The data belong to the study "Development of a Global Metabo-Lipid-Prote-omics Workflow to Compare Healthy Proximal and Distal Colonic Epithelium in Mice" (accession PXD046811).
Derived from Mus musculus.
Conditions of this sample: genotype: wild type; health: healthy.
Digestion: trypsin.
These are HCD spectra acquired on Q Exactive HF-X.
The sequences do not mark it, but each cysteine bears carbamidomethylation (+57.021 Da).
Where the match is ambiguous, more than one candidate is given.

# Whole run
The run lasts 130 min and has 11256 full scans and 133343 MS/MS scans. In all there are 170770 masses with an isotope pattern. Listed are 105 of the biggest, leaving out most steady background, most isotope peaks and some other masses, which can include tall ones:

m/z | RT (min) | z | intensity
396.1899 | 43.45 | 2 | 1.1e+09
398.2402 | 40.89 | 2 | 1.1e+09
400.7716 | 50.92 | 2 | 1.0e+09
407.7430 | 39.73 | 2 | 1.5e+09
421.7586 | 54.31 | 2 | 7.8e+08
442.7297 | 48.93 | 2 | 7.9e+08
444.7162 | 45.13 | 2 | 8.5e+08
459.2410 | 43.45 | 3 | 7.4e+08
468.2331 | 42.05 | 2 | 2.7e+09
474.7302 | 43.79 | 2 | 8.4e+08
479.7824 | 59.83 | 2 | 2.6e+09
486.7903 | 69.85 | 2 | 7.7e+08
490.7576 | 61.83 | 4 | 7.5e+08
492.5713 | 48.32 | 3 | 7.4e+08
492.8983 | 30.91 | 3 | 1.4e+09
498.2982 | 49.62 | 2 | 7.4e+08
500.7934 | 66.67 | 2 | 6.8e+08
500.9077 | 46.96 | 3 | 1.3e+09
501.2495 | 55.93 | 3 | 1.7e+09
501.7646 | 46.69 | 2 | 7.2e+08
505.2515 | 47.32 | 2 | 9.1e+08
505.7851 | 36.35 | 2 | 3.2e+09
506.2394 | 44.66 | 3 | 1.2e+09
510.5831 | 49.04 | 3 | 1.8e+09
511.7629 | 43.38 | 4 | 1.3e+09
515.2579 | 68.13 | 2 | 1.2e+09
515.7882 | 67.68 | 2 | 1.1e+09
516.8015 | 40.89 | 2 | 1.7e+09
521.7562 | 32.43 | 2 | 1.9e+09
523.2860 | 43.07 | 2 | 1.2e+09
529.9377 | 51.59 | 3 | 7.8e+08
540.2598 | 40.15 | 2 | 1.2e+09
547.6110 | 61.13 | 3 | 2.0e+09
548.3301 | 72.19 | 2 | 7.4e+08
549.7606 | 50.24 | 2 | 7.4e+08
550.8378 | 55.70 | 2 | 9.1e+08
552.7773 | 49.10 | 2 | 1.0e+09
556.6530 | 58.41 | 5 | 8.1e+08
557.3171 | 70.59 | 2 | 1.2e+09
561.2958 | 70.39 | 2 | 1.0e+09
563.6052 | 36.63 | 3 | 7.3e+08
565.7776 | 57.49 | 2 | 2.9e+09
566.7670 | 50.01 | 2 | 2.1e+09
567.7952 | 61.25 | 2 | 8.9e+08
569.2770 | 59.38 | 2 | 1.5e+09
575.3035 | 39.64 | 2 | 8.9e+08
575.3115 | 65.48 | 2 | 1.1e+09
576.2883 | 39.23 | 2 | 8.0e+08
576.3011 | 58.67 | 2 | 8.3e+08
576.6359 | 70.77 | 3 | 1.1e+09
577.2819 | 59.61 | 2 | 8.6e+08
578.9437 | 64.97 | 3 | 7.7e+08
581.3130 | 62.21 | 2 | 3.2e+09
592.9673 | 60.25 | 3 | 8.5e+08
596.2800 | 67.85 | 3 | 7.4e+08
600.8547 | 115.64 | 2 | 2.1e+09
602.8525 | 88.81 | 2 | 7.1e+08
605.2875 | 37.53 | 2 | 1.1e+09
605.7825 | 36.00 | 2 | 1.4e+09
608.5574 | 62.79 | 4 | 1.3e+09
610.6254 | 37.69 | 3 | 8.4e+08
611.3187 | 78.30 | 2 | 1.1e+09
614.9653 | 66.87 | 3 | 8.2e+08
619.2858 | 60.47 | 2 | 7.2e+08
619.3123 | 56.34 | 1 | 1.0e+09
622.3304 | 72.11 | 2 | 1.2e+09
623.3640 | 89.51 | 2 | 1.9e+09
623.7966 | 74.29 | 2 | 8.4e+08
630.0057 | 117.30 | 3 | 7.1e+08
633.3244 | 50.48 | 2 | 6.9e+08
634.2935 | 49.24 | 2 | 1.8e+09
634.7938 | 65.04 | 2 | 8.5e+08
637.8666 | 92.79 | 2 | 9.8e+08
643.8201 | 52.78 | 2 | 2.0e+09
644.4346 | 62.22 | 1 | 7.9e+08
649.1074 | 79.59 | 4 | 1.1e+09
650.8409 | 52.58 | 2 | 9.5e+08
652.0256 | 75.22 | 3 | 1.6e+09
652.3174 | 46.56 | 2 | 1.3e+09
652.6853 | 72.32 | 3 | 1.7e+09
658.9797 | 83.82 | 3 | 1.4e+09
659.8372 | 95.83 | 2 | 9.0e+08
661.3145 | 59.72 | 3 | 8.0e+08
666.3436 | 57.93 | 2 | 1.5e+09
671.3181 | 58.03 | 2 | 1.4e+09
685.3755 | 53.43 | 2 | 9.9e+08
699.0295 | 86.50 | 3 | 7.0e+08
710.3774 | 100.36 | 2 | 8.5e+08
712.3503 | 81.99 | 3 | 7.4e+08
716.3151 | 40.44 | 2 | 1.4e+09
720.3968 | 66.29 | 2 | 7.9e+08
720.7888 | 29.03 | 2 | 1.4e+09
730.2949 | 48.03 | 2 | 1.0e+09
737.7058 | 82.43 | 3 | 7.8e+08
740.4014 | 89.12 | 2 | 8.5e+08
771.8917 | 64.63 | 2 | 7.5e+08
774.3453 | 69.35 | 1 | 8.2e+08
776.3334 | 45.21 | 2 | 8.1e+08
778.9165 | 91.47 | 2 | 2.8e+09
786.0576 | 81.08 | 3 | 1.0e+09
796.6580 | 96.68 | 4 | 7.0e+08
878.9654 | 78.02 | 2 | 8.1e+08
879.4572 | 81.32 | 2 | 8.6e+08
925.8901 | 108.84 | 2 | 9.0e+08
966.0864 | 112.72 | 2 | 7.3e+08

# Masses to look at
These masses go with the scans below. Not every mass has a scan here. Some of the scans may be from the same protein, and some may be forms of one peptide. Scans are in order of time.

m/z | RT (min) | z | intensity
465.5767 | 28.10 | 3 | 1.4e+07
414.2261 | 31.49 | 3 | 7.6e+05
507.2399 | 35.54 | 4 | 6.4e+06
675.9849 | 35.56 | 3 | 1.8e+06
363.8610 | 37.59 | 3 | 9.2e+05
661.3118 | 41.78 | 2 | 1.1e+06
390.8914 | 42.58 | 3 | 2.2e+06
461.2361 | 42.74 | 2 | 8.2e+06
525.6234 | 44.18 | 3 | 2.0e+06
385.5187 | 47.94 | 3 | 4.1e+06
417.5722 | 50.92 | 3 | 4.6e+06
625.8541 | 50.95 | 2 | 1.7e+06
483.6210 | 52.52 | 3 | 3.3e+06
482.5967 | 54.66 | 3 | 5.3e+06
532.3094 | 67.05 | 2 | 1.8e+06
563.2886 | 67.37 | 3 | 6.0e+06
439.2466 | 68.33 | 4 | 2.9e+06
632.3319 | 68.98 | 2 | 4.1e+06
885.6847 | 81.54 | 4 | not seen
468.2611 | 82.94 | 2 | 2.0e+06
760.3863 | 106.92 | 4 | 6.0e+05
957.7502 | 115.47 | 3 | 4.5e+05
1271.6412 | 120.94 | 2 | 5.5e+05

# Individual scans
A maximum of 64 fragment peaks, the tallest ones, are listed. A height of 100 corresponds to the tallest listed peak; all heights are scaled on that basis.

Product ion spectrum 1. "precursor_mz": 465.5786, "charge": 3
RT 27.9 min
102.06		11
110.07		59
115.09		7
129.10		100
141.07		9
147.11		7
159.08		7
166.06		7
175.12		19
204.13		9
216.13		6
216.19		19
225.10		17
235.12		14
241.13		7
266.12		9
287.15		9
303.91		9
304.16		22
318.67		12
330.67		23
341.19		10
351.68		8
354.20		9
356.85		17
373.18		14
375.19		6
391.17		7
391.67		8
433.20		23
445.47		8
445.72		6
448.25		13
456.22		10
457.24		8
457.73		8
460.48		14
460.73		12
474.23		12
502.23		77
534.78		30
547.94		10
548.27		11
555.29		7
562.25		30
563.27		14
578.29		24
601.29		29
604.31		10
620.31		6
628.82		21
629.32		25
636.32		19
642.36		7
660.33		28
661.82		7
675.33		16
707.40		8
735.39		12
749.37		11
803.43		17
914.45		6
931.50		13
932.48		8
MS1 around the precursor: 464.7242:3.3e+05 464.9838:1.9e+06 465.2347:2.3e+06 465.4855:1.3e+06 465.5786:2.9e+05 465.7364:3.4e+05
Top hit: HRPSTGVPDSSVR - near certain, 99%
From: 1-phosphatidylinositol 4,5-bisphosphate phosphodiesterase beta-3 (Plcb3, P51432)
Interpreted peaks: 110.07 [H immonium]; 175.12 [y1]; 318.67 [b6^2]; 330.67 [y6^2]; 341.19 [internal RPS]; 448.25 [y4]; 474.23 [b9^2]; 563.27 [y5]; 636.32 [b6]; 660.33 [y6]; 707.40 [a7]; 735.39 [b7]
Further peaks fit a co-eluting peptide: TRDEVTSHQKLEEER, charge 4, m/z 464.98; its peaks: 304.16 [y2]; 373.18 [b3]; 433.20 [y3]; 502.23 [b4]; 562.25 [y4]; 601.29 [b5]; 675.33 [y5]; 803.43 [y6]

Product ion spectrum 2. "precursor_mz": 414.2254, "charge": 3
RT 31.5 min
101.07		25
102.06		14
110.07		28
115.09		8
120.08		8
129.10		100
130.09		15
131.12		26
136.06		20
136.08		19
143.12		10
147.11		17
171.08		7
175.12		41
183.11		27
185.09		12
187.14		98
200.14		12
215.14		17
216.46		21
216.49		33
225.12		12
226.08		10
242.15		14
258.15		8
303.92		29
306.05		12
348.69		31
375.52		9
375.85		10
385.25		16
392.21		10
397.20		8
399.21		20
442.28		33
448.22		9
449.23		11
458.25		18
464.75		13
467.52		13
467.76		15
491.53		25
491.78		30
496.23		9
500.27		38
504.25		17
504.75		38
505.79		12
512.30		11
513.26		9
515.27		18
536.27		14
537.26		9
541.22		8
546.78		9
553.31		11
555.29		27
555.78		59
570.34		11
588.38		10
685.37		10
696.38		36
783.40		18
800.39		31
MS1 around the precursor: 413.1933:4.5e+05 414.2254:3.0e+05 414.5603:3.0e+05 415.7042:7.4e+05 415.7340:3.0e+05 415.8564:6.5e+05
Top hit: LQAKDDQGPIR - near certain, 99%
From: N-terminal kinase-like protein (Scyl1, Q9EQC5)
Interpreted peaks: 101.07 [Q immonium]; 175.12 [y1]; 225.12 [b2-17]; 242.15 [b2]; 385.25 [y3]; 442.28 [y4]; 464.75 [y8^2]; 500.27 [y9^2]; 553.31 [y5-17]; 555.29 [y10-18^2]; 555.78 [y10-17^2]; 570.34 [y5]; 685.37 [y6]; 800.39 [y7]

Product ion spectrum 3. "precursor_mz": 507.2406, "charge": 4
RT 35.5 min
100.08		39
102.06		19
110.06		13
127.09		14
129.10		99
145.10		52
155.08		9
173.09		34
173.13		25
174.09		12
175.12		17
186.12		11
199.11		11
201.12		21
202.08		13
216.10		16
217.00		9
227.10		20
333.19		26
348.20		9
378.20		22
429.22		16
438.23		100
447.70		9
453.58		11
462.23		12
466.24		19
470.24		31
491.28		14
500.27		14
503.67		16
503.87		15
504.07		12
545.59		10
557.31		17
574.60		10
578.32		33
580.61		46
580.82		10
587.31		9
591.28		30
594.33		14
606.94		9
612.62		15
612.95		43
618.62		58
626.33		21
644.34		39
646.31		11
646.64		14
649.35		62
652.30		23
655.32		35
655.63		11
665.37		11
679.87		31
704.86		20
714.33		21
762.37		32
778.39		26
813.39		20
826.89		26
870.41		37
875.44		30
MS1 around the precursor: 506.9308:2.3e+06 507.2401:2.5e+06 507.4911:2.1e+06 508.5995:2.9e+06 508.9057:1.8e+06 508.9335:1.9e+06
Top hit: ATNSEDVKEEEEAKQYR - near certain, 99%
From: 1-phosphatidylinositol 4,5-bisphosphate phosphodiesterase beta-3 (Plcb3, P51432)
Interpreted peaks: 102.06 [E immonium]; 145.10 [a2]; 155.08 [b2-18]; 173.09 [b2]; 175.12 [y1]; 333.19 [y5^2]; 462.23 [y7^2]; 466.24 [y3]; 470.24 [y11^3]; 580.61 [y14^3]; 591.28 [y9^2]; 594.33 [y4]; 618.62 [y15^3]; 652.30 [y16^3]; 655.32 [y10^2]; 665.37 [y5]; 704.86 [y11^2]; 762.37 [y12^2]; 826.89 [y13^2]; 870.41 [y14^2]

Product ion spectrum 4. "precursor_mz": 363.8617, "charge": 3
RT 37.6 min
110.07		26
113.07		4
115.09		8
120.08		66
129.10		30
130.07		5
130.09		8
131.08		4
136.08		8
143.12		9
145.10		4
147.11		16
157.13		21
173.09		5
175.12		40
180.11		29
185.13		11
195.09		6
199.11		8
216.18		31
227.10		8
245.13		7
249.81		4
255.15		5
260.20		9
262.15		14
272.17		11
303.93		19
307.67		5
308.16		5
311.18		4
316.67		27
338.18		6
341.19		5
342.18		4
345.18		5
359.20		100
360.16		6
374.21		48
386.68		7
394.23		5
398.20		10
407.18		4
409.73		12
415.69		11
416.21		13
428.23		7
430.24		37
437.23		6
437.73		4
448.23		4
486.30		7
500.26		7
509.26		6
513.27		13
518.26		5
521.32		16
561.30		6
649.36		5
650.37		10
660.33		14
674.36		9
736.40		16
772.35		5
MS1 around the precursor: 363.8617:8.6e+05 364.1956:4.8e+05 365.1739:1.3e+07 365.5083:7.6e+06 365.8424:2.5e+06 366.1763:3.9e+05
Top hit: ATKDPFAPSR - near certain, 99%
From: N-terminal kinase-like protein (Scyl1, Q9EQC5)
Interpreted peaks: 120.08 [F immonium]; 145.10 [a2]; 173.09 [b2]; 175.12 [y1]; 180.11 [y3^2]; 245.13 [y2-17]; 262.15 [y2]; 341.19 [y3-18]; 342.18 [y3-17]; 359.20 [y3]; 386.68 [y7-17^2]; 398.20 [b4-18]; 416.21 [b4]; 430.24 [y4]; 513.27 [b5]; 660.33 [b6]; 674.36 [y6]

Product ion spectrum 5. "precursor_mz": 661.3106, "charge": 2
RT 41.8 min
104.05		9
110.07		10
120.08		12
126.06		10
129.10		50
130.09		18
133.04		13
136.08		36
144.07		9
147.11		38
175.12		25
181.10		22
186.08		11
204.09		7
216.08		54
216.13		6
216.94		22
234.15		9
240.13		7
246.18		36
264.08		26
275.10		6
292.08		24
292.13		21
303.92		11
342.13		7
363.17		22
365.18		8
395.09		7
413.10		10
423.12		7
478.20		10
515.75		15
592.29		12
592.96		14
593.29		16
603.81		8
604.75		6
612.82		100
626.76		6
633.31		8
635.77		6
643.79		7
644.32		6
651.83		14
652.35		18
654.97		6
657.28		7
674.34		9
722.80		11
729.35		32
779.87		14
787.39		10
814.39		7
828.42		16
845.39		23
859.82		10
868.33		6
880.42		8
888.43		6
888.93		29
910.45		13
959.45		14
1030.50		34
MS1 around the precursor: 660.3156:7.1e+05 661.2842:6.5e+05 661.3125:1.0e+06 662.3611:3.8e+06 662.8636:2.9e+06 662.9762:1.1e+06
Top hit: YQAMVHCGSIR - near certain, 99%
From: GTP-binding protein 1 (Gtpbp1, O08582)
Interpreted peaks: 104.05 [M immonium]; 110.07 [H immonium]; 133.04 [C(cam) immonium]; 136.08 [Y immonium]; 175.12 [y1]; 275.10 [b2-17]; 292.13 [b2]; 363.17 [b3]; 365.18 [y6^2]; 515.75 [y9^2]; 592.29 [y5]; 729.35 [y6]; 828.42 [y7]; 959.45 [y8]; 1030.50 [y9]

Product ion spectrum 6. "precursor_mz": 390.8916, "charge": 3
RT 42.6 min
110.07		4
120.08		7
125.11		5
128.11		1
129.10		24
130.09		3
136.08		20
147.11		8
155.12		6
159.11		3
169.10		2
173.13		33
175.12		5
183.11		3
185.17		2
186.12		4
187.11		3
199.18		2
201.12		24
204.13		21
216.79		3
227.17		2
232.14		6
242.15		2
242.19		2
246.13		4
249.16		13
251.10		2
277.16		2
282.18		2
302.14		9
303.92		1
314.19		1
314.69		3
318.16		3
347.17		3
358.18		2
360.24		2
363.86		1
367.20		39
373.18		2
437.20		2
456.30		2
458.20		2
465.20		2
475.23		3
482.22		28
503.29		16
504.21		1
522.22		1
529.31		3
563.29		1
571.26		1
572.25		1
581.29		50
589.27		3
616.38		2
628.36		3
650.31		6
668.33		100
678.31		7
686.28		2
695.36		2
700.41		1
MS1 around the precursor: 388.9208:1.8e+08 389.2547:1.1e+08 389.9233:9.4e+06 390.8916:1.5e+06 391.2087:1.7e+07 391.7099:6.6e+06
Top hit: LKLQVNQDGR - very likely, 90%
From: 1-phosphatidylinositol 4,5-bisphosphate phosphodiesterase beta-3 (Plcb3, P51432)
Interpreted peaks: 175.12 [y1]; 232.14 [y2]; 242.19 [b2]; 347.17 [y3]; 458.20 [y4-17]; 475.23 [y4]; 571.26 [y5-18]; 572.25 [y5-17]; 589.27 [y5]

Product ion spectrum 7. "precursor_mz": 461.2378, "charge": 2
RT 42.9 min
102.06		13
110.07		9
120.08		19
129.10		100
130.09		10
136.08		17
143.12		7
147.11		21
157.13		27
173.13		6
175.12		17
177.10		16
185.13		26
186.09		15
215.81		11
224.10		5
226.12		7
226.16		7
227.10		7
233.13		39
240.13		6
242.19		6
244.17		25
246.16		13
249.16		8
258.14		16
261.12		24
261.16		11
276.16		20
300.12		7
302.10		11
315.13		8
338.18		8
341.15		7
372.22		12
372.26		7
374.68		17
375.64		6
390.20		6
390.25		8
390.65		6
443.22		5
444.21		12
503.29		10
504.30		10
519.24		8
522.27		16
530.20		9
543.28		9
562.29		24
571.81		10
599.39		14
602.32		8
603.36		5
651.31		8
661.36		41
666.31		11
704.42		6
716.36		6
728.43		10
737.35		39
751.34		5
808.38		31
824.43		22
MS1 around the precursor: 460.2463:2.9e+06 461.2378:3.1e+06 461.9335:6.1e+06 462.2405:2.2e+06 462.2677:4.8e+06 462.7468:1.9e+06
Top hit: IAAFEEGGK - near certain, 99%
From: 1-phosphatidylinositol 4,5-bisphosphate phosphodiesterase beta-3 (Plcb3, P51432)
Interpreted peaks: 102.06 [E immonium]; 120.08 [F immonium]; 129.10 [y1-18]; 130.09 [y1-17]; 147.11 [y1]; 157.13 [a2]; 185.13 [b2]; 261.16 [y3]; 519.24 [y5]; 666.31 [y6]; 737.35 [y7]; 808.38 [y8]

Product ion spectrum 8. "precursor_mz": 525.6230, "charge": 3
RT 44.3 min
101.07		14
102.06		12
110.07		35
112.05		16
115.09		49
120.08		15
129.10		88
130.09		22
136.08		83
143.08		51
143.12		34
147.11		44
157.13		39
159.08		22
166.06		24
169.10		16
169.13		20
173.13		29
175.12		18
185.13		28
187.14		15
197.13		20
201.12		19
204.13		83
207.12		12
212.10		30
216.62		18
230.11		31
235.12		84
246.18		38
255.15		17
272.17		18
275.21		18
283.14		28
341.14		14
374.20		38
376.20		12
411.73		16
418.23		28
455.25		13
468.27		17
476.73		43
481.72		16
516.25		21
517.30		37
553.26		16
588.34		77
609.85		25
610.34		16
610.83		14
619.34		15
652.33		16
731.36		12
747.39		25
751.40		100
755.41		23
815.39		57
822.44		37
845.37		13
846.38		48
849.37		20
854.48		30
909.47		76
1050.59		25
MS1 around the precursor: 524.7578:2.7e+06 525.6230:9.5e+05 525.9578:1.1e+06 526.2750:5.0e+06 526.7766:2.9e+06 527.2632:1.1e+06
Top hit: LAGDPAPVVN[+0.9840]DIHKK - very likely, 85%
From: Dystroglycan 1 (Dag1, Q62165)
Interpreted peaks: 110.07 [H immonium]; 129.10 [y1-18]; 130.09 [y1-17]; 147.11 [y1]; 157.13 [a2]; 185.13 [b2]; 275.21 [y2]; 468.27 [y8-18^2]; 609.85 [y11^2]; 755.41 [y6]; 854.48 [y7]; 1050.59 [y9]

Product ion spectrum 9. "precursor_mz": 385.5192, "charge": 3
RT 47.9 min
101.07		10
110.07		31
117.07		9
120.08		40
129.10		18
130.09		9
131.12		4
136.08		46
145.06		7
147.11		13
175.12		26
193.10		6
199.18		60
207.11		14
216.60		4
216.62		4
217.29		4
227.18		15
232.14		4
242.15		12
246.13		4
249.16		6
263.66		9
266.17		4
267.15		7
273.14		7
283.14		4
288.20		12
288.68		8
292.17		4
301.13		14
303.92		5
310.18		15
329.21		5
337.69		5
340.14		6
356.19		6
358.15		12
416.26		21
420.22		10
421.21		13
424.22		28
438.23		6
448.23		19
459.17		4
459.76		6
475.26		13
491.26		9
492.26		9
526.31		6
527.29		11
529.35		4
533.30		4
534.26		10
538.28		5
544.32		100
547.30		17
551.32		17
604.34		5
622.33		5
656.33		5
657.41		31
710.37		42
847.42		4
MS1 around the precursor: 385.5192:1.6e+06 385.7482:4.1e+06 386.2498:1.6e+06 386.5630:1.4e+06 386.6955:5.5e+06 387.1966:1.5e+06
Top hit: SGYHYVCLR - near certain, 99%
From: 1-phosphatidylinositol 4,5-bisphosphate phosphodiesterase beta-3 (Plcb3, P51432)
Interpreted peaks: 110.07 [H immonium]; 117.07 [a2]; 136.08 [Y immonium]; 145.06 [b2]; 175.12 [y1]; 283.14 [y6^3]; 288.20 [y2]; 358.15 [internal GYH]; 424.22 [y6^2]; 448.23 [y3]; 534.26 [y8^2]; 547.30 [y4]; 710.37 [y5]; 847.42 [y6]

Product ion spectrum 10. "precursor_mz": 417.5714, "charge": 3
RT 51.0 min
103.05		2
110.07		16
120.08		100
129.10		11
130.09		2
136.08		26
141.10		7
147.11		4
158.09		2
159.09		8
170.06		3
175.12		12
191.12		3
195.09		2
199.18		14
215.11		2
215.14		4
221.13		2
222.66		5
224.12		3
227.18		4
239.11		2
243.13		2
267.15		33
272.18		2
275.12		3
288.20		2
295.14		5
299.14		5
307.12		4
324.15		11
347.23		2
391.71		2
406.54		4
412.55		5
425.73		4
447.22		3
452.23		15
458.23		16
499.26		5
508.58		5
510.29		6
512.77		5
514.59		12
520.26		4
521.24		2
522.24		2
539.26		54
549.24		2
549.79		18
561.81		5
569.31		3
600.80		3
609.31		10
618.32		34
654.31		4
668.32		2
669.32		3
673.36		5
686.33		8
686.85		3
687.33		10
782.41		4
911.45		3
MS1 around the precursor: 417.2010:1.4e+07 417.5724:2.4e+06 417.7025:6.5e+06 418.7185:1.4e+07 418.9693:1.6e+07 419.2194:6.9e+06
Top hit: LLIEKYETNK - very likely, 90%
From: 1-phosphatidylinositol 4,5-bisphosphate phosphodiesterase beta-3 (Plcb3, P51432)
Interpreted peaks: 129.10 [y1-18]; 130.09 [y1-17]; 136.08 [Y immonium]; 147.11 [y1]; 199.18 [a2]; 227.18 [b2]; 391.71 [y6^2]; 447.22 [y7-18^2]; 512.77 [y8^2]; 569.31 [y9^2]; 654.31 [y5]; 782.41 [y6]; 911.45 [y7]

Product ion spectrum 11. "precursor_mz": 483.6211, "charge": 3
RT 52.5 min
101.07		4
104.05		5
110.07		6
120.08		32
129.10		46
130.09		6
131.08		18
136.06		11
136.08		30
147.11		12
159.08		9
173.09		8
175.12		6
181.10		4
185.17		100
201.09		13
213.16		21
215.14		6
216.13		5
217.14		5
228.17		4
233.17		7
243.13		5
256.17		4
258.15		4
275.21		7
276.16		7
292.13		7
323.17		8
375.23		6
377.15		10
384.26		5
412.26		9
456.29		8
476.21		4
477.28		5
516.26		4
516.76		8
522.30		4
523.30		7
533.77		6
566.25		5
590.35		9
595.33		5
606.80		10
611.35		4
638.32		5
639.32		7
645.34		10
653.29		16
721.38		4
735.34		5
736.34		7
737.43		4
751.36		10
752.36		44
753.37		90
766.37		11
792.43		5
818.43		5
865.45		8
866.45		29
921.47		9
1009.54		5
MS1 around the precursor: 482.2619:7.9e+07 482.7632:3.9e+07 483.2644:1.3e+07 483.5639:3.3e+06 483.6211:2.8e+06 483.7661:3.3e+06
Top hit: VKVISGQFLSDKK - very likely, 90%
From: 1-phosphatidylinositol 4,5-bisphosphate phosphodiesterase beta-3 (Plcb3, P51432)
Interpreted peaks: 101.07 [Q immonium]; 120.08 [F immonium]; 129.10 [y1-18]; 130.09 [y1-17]; 147.11 [y1]; 228.17 [b2]; 275.21 [y2]; 590.35 [y5]; 611.35 [y11^2]; 1009.54 [y9]

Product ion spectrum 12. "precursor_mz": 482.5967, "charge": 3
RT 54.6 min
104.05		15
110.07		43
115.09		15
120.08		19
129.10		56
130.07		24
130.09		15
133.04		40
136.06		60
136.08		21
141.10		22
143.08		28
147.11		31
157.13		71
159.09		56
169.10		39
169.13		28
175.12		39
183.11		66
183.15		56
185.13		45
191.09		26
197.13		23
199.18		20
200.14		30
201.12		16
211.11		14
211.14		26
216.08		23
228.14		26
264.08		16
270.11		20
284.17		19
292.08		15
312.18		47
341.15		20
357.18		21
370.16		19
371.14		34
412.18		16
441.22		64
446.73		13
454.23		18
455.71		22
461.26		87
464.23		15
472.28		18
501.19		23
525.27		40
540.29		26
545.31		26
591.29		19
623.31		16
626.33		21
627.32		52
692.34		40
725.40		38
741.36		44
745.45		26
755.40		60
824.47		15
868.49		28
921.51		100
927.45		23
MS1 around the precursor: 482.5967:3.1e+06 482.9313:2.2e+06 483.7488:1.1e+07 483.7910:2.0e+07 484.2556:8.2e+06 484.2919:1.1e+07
Compared with scan 8, the neutral mass is about 129.08 Da lighter. Recurring here: that scan's b2 and y1. Moved by the same mass, divided by the ion's charge: that scan's y6 to 626.33 (y5 here), y7 to 725.40 (y6 here), y9 to 921.51 (y8 here), y11^2 to 545.31 (y10^2 here).
Top hit: LAGDPAPVVNDIHK - near certain, 99%
From: Dystroglycan 1 (Dag1, Q62165)
Interpreted peaks: 110.07 [H immonium]; 129.10 [y1-18]; 130.09 [y1-17]; 147.11 [y1]; 157.13 [a2]; 185.13 [b2]; 270.11 [internal GDP]; 284.17 [y2]; 341.15 [internal AGDP]; 357.18 [b4]; 454.23 [b5]; 461.26 [y8^2]; 525.27 [b6]; 545.31 [y10^2]; 626.33 [y5]; 725.40 [y6]; 824.47 [y7]; 921.51 [y8]
Further peaks fit a co-eluting peptide: QVCMWNSVEHR, charge 3, m/z 482.55; its peaks: 175.12 [y1]; 228.14 [b2]; 312.18 [y2]; 441.22 [y3]; 540.29 [y4]; 627.32 [y5]; 741.36 [y6]; 927.45 [y7]

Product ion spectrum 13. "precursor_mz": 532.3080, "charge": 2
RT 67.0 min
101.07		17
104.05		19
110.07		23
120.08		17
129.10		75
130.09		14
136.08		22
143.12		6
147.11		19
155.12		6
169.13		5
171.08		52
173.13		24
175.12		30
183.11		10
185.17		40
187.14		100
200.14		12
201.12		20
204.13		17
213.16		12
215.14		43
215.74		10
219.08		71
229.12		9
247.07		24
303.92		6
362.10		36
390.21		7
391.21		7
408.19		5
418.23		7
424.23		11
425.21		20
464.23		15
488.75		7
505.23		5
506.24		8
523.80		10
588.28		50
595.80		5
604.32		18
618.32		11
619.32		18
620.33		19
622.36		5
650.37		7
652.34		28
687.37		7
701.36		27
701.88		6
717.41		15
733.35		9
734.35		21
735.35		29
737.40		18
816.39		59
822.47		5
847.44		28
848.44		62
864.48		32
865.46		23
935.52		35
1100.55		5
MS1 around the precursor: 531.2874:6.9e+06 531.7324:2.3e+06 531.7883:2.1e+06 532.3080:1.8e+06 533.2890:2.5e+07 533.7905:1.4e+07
Top hit: KAFLNAIMR - near certain, 99%
From: Chromodomain-helicase-DNA-binding protein 4 (Chd4, Q6PDQ2) (or a close relative)
Interpreted peaks: 104.05 [M immonium]; 120.08 [F immonium]; 175.12 [y1]; 183.11 [b2-17]; 200.14 [b2]; 424.23 [y7-17^2]; 523.80 [p-17^2]; 604.32 [y5]; 717.41 [y6]; 864.48 [y7]; 935.52 [y8]
Further peaks fit a co-eluting peptide: DMDLYSYR, charge 2, m/z 531.73; its peaks: 247.07 [b2]; 362.10 [b3]; 425.21 [y3]; 588.28 [y4]; 701.36 [y5]; 816.39 [y6]

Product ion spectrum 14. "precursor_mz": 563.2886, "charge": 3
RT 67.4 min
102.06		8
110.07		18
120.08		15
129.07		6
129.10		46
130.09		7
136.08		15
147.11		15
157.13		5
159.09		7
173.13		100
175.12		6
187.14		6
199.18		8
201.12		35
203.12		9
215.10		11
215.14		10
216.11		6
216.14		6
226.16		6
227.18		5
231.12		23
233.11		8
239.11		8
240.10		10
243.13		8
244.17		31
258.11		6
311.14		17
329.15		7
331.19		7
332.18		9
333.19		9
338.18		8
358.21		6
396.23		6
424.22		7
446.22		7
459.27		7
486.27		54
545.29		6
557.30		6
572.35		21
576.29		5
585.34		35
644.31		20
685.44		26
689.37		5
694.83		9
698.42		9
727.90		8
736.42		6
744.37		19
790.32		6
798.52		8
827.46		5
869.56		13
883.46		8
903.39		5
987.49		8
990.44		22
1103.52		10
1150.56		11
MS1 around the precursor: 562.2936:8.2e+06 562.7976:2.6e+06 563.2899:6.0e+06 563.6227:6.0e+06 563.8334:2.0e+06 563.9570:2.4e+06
Top hit: SLVTHYCELVGANPK - near certain, 99%
From: N-terminal kinase-like protein (Scyl1, Q9EQC5)
Interpreted peaks: 102.06 [E immonium]; 110.07 [H immonium]; 129.07 [internal GA]; 129.10 [y1-18]; 130.09 [y1-17]; 136.08 [Y immonium]; 147.11 [y1]; 173.13 [a2]; 201.12 [b2]; 215.14 [internal EL-28]; 226.16 [y2-18]; 239.11 [internal TH]; 243.13 [internal EL]; 244.17 [y2]; 338.18 [internal VTH]; 358.21 [y3]; 486.27 [y5]; 585.34 [y6]; 644.31 [y11^2]; 694.83 [y12^2]; 698.42 [y7]; 744.37 [y13^2]; 827.46 [y8]; 987.49 [y9]; 990.44 [b8]; 1103.52 [b9]; 1150.56 [y10]

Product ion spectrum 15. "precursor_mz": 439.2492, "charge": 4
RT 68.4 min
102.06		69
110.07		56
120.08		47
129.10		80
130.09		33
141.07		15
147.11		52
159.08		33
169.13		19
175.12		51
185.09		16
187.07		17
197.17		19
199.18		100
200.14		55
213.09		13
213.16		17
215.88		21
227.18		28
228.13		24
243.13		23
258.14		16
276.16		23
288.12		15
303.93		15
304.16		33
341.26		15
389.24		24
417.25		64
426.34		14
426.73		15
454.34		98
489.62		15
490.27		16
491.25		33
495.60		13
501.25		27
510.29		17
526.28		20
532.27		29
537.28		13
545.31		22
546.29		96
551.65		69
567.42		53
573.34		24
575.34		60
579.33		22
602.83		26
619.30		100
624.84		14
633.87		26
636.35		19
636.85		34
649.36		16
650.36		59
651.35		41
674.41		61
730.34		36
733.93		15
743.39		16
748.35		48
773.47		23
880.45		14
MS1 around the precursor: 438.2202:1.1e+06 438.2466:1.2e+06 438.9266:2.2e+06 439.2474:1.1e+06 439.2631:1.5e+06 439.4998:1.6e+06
Top hit: TGETVKVEHVVSVLEK - near certain, 99%
From: UDP-glucose:glycoprotein glucosyltransferase 1 (Uggt1, Q6P5E4)
Interpreted peaks: 102.06 [E immonium]; 110.07 [H immonium]; 129.10 [y1-18]; 130.09 [y1-17]; 141.07 [b2-18]; 147.11 [y1]; 159.08 [b2]; 258.14 [y2-18]; 276.16 [y2]; 288.12 [b3]; 389.24 [y3]; 489.62 [y13^3]; 491.25 [b9^2]; 532.27 [b10-17^2]; 551.65 [y15^3]; 575.34 [y5]; 624.84 [b12-18^2]; 633.87 [y11^2]; 674.41 [y6]; 733.93 [y13^2]; 773.47 [y7]

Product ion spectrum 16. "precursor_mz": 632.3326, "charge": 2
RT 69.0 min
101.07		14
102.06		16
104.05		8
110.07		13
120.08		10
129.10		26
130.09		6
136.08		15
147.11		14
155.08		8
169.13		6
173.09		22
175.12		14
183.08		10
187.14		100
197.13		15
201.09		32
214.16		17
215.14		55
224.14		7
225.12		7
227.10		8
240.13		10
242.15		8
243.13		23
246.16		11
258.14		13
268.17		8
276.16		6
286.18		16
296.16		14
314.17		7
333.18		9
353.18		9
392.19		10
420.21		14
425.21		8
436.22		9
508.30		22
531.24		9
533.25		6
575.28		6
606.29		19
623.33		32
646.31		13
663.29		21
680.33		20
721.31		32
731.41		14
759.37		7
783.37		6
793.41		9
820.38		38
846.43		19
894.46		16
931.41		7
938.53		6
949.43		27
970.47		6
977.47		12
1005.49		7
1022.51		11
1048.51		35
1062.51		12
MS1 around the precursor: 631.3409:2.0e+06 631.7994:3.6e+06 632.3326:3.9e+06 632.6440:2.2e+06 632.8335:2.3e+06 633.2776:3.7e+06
Top hit: QLQTLFQEEK - near certain, 99%
From: UDP-glucose:glycoprotein glucosyltransferase 1 (Uggt1, Q6P5E4)
Interpreted peaks: 101.07 [a1]; 102.06 [E immonium]; 120.08 [F immonium]; 129.10 [y1-18]; 130.09 [y1-17]; 147.11 [y1]; 214.16 [a2]; 224.14 [b2-18]; 225.12 [b2-17]; 242.15 [b2]; 258.14 [y2-18]; 353.18 [b3-17]; 623.33 [p-18^2]; 663.29 [y5-17]; 680.33 [y5]; 731.41 [b6]; 793.41 [y6]; 894.46 [y7]; 1005.49 [y8-17]; 1022.51 [y8]
Further peaks fit a co-eluting peptide: EALEVDWSGEK, charge 2, m/z 631.80; its peaks: 201.09 [b2]; 314.17 [b3]; 333.18 [y3]; 420.21 [y4]; 606.29 [y5]; 721.31 [y6]; 820.38 [y7]; 949.43 [y8]; 1062.51 [y9]

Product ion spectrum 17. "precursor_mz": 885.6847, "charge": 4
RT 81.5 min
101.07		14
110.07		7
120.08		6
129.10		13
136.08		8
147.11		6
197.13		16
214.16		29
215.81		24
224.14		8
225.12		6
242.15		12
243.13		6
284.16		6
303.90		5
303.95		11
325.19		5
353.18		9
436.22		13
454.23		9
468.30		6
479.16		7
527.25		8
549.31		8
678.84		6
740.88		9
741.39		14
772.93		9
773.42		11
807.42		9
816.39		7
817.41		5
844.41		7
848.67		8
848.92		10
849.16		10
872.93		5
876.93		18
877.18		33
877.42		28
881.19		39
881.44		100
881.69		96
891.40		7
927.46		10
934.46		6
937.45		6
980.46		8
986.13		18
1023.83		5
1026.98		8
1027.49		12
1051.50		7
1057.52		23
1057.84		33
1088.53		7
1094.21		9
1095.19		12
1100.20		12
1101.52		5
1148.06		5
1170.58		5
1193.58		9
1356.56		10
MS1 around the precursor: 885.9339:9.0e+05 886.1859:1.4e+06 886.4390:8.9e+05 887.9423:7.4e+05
Top hit: QLQTLFQEEKELGTLHTEETQEGSQKHEEL - very likely, 90%
From: UDP-glucose:glycoprotein glucosyltransferase 1 (Uggt1, Q6P5E4)
Interpreted peaks: 101.07 [a1]; 110.07 [H immonium]; 120.08 [F immonium]; 214.16 [a2]; 224.14 [b2-18]; 225.12 [b2-17]; 242.15 [b2]; 243.13 [y2-18]; 353.18 [b3-17]; 454.23 [b4-17]; 527.25 [y4]; 678.84 [b11-18^2]; 881.19 [p-18^4]; 881.44 [p-17^4]; 881.69 [p-17^4 isotope]; 891.40 [y15^2]; 927.46 [y8]; 986.13 [y25^3]; 1023.83 [y26^3]; 1026.98 [y18^2]; 1027.49 [y18^2 isotope]; 1057.52 [y27^3]; 1100.20 [y28^3]; 1148.06 [y20^2]

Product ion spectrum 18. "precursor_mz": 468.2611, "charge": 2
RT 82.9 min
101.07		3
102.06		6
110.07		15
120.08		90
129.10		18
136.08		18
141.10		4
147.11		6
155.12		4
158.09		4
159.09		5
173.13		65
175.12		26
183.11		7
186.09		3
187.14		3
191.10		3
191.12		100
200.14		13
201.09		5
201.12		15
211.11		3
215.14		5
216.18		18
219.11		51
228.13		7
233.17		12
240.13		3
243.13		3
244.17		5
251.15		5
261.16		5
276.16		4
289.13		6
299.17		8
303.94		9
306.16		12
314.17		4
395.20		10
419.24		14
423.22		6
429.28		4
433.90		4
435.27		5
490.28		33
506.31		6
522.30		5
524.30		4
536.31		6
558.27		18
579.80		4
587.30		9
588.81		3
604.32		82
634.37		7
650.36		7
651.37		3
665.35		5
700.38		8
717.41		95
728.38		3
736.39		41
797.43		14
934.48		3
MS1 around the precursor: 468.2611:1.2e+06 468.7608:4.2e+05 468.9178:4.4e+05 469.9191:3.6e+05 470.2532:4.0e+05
Relative to scan 13, this peptide measures about 128.09 Da lighter. The peaks in common include scan 13's y1, y5 and y6.
Top hit: AFLNAIMR - near certain, 99%
From: Chromodomain-helicase-DNA-binding protein 4 (Chd4, Q6PDQ2) (or a close relative)
Interpreted peaks: 120.08 [F immonium]; 158.09 [y1-17]; 175.12 [y1]; 186.09 [internal NA]; 191.12 [a2]; 219.11 [b2]; 233.17 [internal FL-28]; 261.16 [internal FL]; 289.13 [y2-17]; 299.17 [internal LNA]; 306.16 [y2]; 419.24 [y3]; 490.28 [y4]; 587.30 [y5-17]; 604.32 [y5]; 700.38 [y6-17]; 717.41 [y6]
Further peaks fit a co-eluting peptide: NLELHYQAFLR, charge 3, m/z 468.59; its peaks: 228.13 [b2]; 435.27 [y3]; 506.31 [y4]; 634.37 [y5]; 797.43 [y6]; 934.48 [y7]

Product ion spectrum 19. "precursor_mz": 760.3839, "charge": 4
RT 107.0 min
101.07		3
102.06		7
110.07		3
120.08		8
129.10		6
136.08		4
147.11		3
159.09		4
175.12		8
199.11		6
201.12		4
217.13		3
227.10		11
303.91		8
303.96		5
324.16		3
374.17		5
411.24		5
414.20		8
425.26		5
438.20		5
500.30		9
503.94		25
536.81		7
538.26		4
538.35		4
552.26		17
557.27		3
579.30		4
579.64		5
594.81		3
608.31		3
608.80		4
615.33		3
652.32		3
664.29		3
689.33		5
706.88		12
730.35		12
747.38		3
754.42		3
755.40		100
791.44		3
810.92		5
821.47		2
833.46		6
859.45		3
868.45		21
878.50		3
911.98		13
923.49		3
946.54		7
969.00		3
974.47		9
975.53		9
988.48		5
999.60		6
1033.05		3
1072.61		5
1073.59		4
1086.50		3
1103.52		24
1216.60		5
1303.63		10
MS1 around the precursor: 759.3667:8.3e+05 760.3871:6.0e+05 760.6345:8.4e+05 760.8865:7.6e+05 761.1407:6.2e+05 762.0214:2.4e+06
Top hit: DPVRDFPFELSPEPPEGGPPGPWILHR - near certain, 99%
From: N-terminal kinase-like protein (Scyl1, Q9EQC5)
Interpreted peaks: 102.06 [E immonium]; 110.07 [H immonium]; 120.08 [F immonium]; 159.09 [W immonium]; 175.12 [y1]; 199.11 [internal PE-28]; 201.12 [internal LS]; 227.10 [internal PE]; 324.16 [internal PEP]; 374.17 [internal PFE]; 411.24 [y6^2]; 414.20 [b7^2]; 425.26 [y3]; 438.20 [internal PPEGG]; 503.94 [y14^3]; 536.81 [y9^2]; 538.35 [y4]; 552.26 [b9^2]; 579.30 [y16^3]; 579.64 [y16^3 isotope]; 608.31 [y17^3]; 608.80 [b10^2]; 615.33 [internal PVRDF]; 652.32 [b11^2]; 706.88 [y13^2]; 730.35 [b6]; 755.40 [y14^2]; 810.92 [y15-18^2]; 821.47 [y6]; 859.45 [y16-18^2]; 868.45 [y16^2]; 878.50 [y7]; 974.47 [b8]; 1072.61 [y9]; 1103.52 [b9]; 1216.60 [b10]; 1303.63 [b11]

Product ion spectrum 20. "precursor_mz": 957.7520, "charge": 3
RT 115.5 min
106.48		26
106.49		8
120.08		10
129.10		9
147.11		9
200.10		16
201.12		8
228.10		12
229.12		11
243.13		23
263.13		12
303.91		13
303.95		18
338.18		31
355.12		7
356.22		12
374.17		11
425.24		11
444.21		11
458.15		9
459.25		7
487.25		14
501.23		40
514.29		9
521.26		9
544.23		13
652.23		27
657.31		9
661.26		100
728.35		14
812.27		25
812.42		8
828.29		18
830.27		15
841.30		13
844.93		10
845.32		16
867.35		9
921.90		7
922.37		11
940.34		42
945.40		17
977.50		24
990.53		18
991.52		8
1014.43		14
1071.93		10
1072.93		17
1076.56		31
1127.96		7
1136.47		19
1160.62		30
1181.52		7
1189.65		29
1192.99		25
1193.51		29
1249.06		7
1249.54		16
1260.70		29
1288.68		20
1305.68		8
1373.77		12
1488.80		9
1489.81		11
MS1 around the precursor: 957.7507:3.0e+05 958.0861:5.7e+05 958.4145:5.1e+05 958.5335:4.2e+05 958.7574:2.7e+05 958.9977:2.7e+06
Top hit: SSAQLLEDWGMEDIDHVFSEEDYR - very likely, 90%
From: Chromodomain-helicase-DNA-binding protein 4 (Chd4, Q6PDQ2)
Interpreted peaks: 120.08 [F immonium]; 228.10 [b3-18]; 338.18 [y2]; 374.17 [b4]; 459.25 [a5]; 487.25 [b5]; 945.40 [y7]; 1014.43 [y16^2]; 1071.93 [y17^2]; 1127.96 [y18-17^2]; 1136.47 [y18^2]; 1181.52 [y9]; 1192.99 [y19^2]; 1249.54 [y20^2]

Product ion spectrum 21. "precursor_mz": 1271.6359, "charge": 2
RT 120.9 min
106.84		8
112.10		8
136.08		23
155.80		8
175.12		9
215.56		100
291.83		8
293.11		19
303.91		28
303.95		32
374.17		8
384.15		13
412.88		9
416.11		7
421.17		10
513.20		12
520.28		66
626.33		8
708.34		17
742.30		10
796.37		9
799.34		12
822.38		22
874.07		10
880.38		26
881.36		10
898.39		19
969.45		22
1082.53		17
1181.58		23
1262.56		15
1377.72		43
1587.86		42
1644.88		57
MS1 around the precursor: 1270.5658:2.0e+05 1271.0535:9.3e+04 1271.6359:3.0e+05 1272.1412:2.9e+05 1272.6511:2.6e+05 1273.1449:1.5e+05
Top hit: GYYEQTGVGPLPVVLFNGMPFEK - near certain, 99%
From: UDP-glucose:glycoprotein glucosyltransferase 1 (Uggt1, Q6P5E4)
Interpreted peaks: 136.08 [Y immonium]; 293.11 [internal YE]; 374.17 [internal PFE]; 384.15 [b3]; 421.17 [internal YEQ]; 513.20 [b4]; 520.28 [y4]; 708.34 [y6]; 742.30 [b6]; 822.38 [y7]; 880.38 [b8-18]; 881.36 [b8-17]; 898.39 [b8]; 969.45 [y8]; 1082.53 [y9]; 1181.58 [y10]; 1377.72 [y12]; 1587.86 [y14]; 1644.88 [y15]

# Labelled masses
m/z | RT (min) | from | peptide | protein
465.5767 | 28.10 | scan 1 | HRPSTGVPDSSVR | Plcb3
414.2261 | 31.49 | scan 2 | LQAKDDQGPIR | Scyl1
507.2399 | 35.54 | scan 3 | ATNSEDVKEEEEAKQYR | Plcb3
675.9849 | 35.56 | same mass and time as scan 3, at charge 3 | ATNSEDVKEEEEAKQYR | Plcb3
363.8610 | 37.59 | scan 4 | ATKDPFAPSR | Scyl1
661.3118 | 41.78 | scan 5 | YQAMVHCGSIR | Gtpbp1
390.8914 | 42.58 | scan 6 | LKLQVNQDGR | Plcb3
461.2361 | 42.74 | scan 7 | IAAFEEGGK | Plcb3
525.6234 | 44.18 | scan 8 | LAGDPAPVVN[+0.9840]DIHKK | Dag1
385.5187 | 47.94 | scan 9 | SGYHYVCLR | Plcb3
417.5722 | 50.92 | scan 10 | LLIEKYETNK | Plcb3
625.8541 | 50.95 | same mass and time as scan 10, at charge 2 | LLIEKYETNK | Plcb3
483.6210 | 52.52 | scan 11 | VKVISGQFLSDKK | Plcb3
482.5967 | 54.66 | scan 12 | LAGDPAPVVNDIHK | Dag1
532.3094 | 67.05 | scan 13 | KAFLNAIMR | Chd4 (or a close relative)
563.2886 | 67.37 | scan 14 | SLVTHYCELVGANPK | Scyl1
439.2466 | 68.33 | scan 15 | TGETVKVEHVVSVLEK | Uggt1
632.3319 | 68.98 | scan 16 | QLQTLFQEEK | Uggt1
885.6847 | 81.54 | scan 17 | QLQTLFQEEKELGTLHTEETQEGSQKHEEL | Uggt1
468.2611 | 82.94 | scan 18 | AFLNAIMR | Chd4 (or a close relative)
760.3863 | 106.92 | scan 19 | DPVRDFPFELSPEPPEGGPPGPWILHR | Scyl1
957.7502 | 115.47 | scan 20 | SSAQLLEDWGMEDIDHVFSEEDYR | Chd4
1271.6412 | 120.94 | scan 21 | GYYEQTGVGPLPVVLFNGMPFEK | Uggt1

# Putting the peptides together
- Scans 1, 3, 6, 7, 9, 10 and 11: 7 peptides of 1-phosphatidylinositol 4,5-bisphosphate phosphodiesterase beta-3 (Plcb3, P51432). These scans cover residues 160-169, 274-283, 471-483, 731-743, 797-805, 819-827 and 1016-1032 of its 1234 residues.
- Scans 2, 4, 14 and 19: 4 peptides of N-terminal kinase-like protein (Scyl1, Q9EQC5). These scans cover residues 7-33, 235-249, 435-445 and 475-484 of its 806 residues.
- Scans 8 and 12: 2 peptides of Dystroglycan 1 (Dag1, Q62165). These scans cover residues 610-624 of its 893 residues.
- Scans 13, 18 and 20: 3 peptides of Chromodomain-helicase-DNA-binding protein 4 (Chd4, Q6PDQ2). These scans cover residues 143-166 and 1415-1423 of its 1915 residues. 2 of the peptides could also come from a close relative.
- Scans 15, 16, 17 and 21: 4 peptides of UDP-glucose:glycoprotein glucosyltransferase 1 (Uggt1, Q6P5E4). These scans cover residues 580-595, 621-643 and 1522-1551 of its 1551 residues.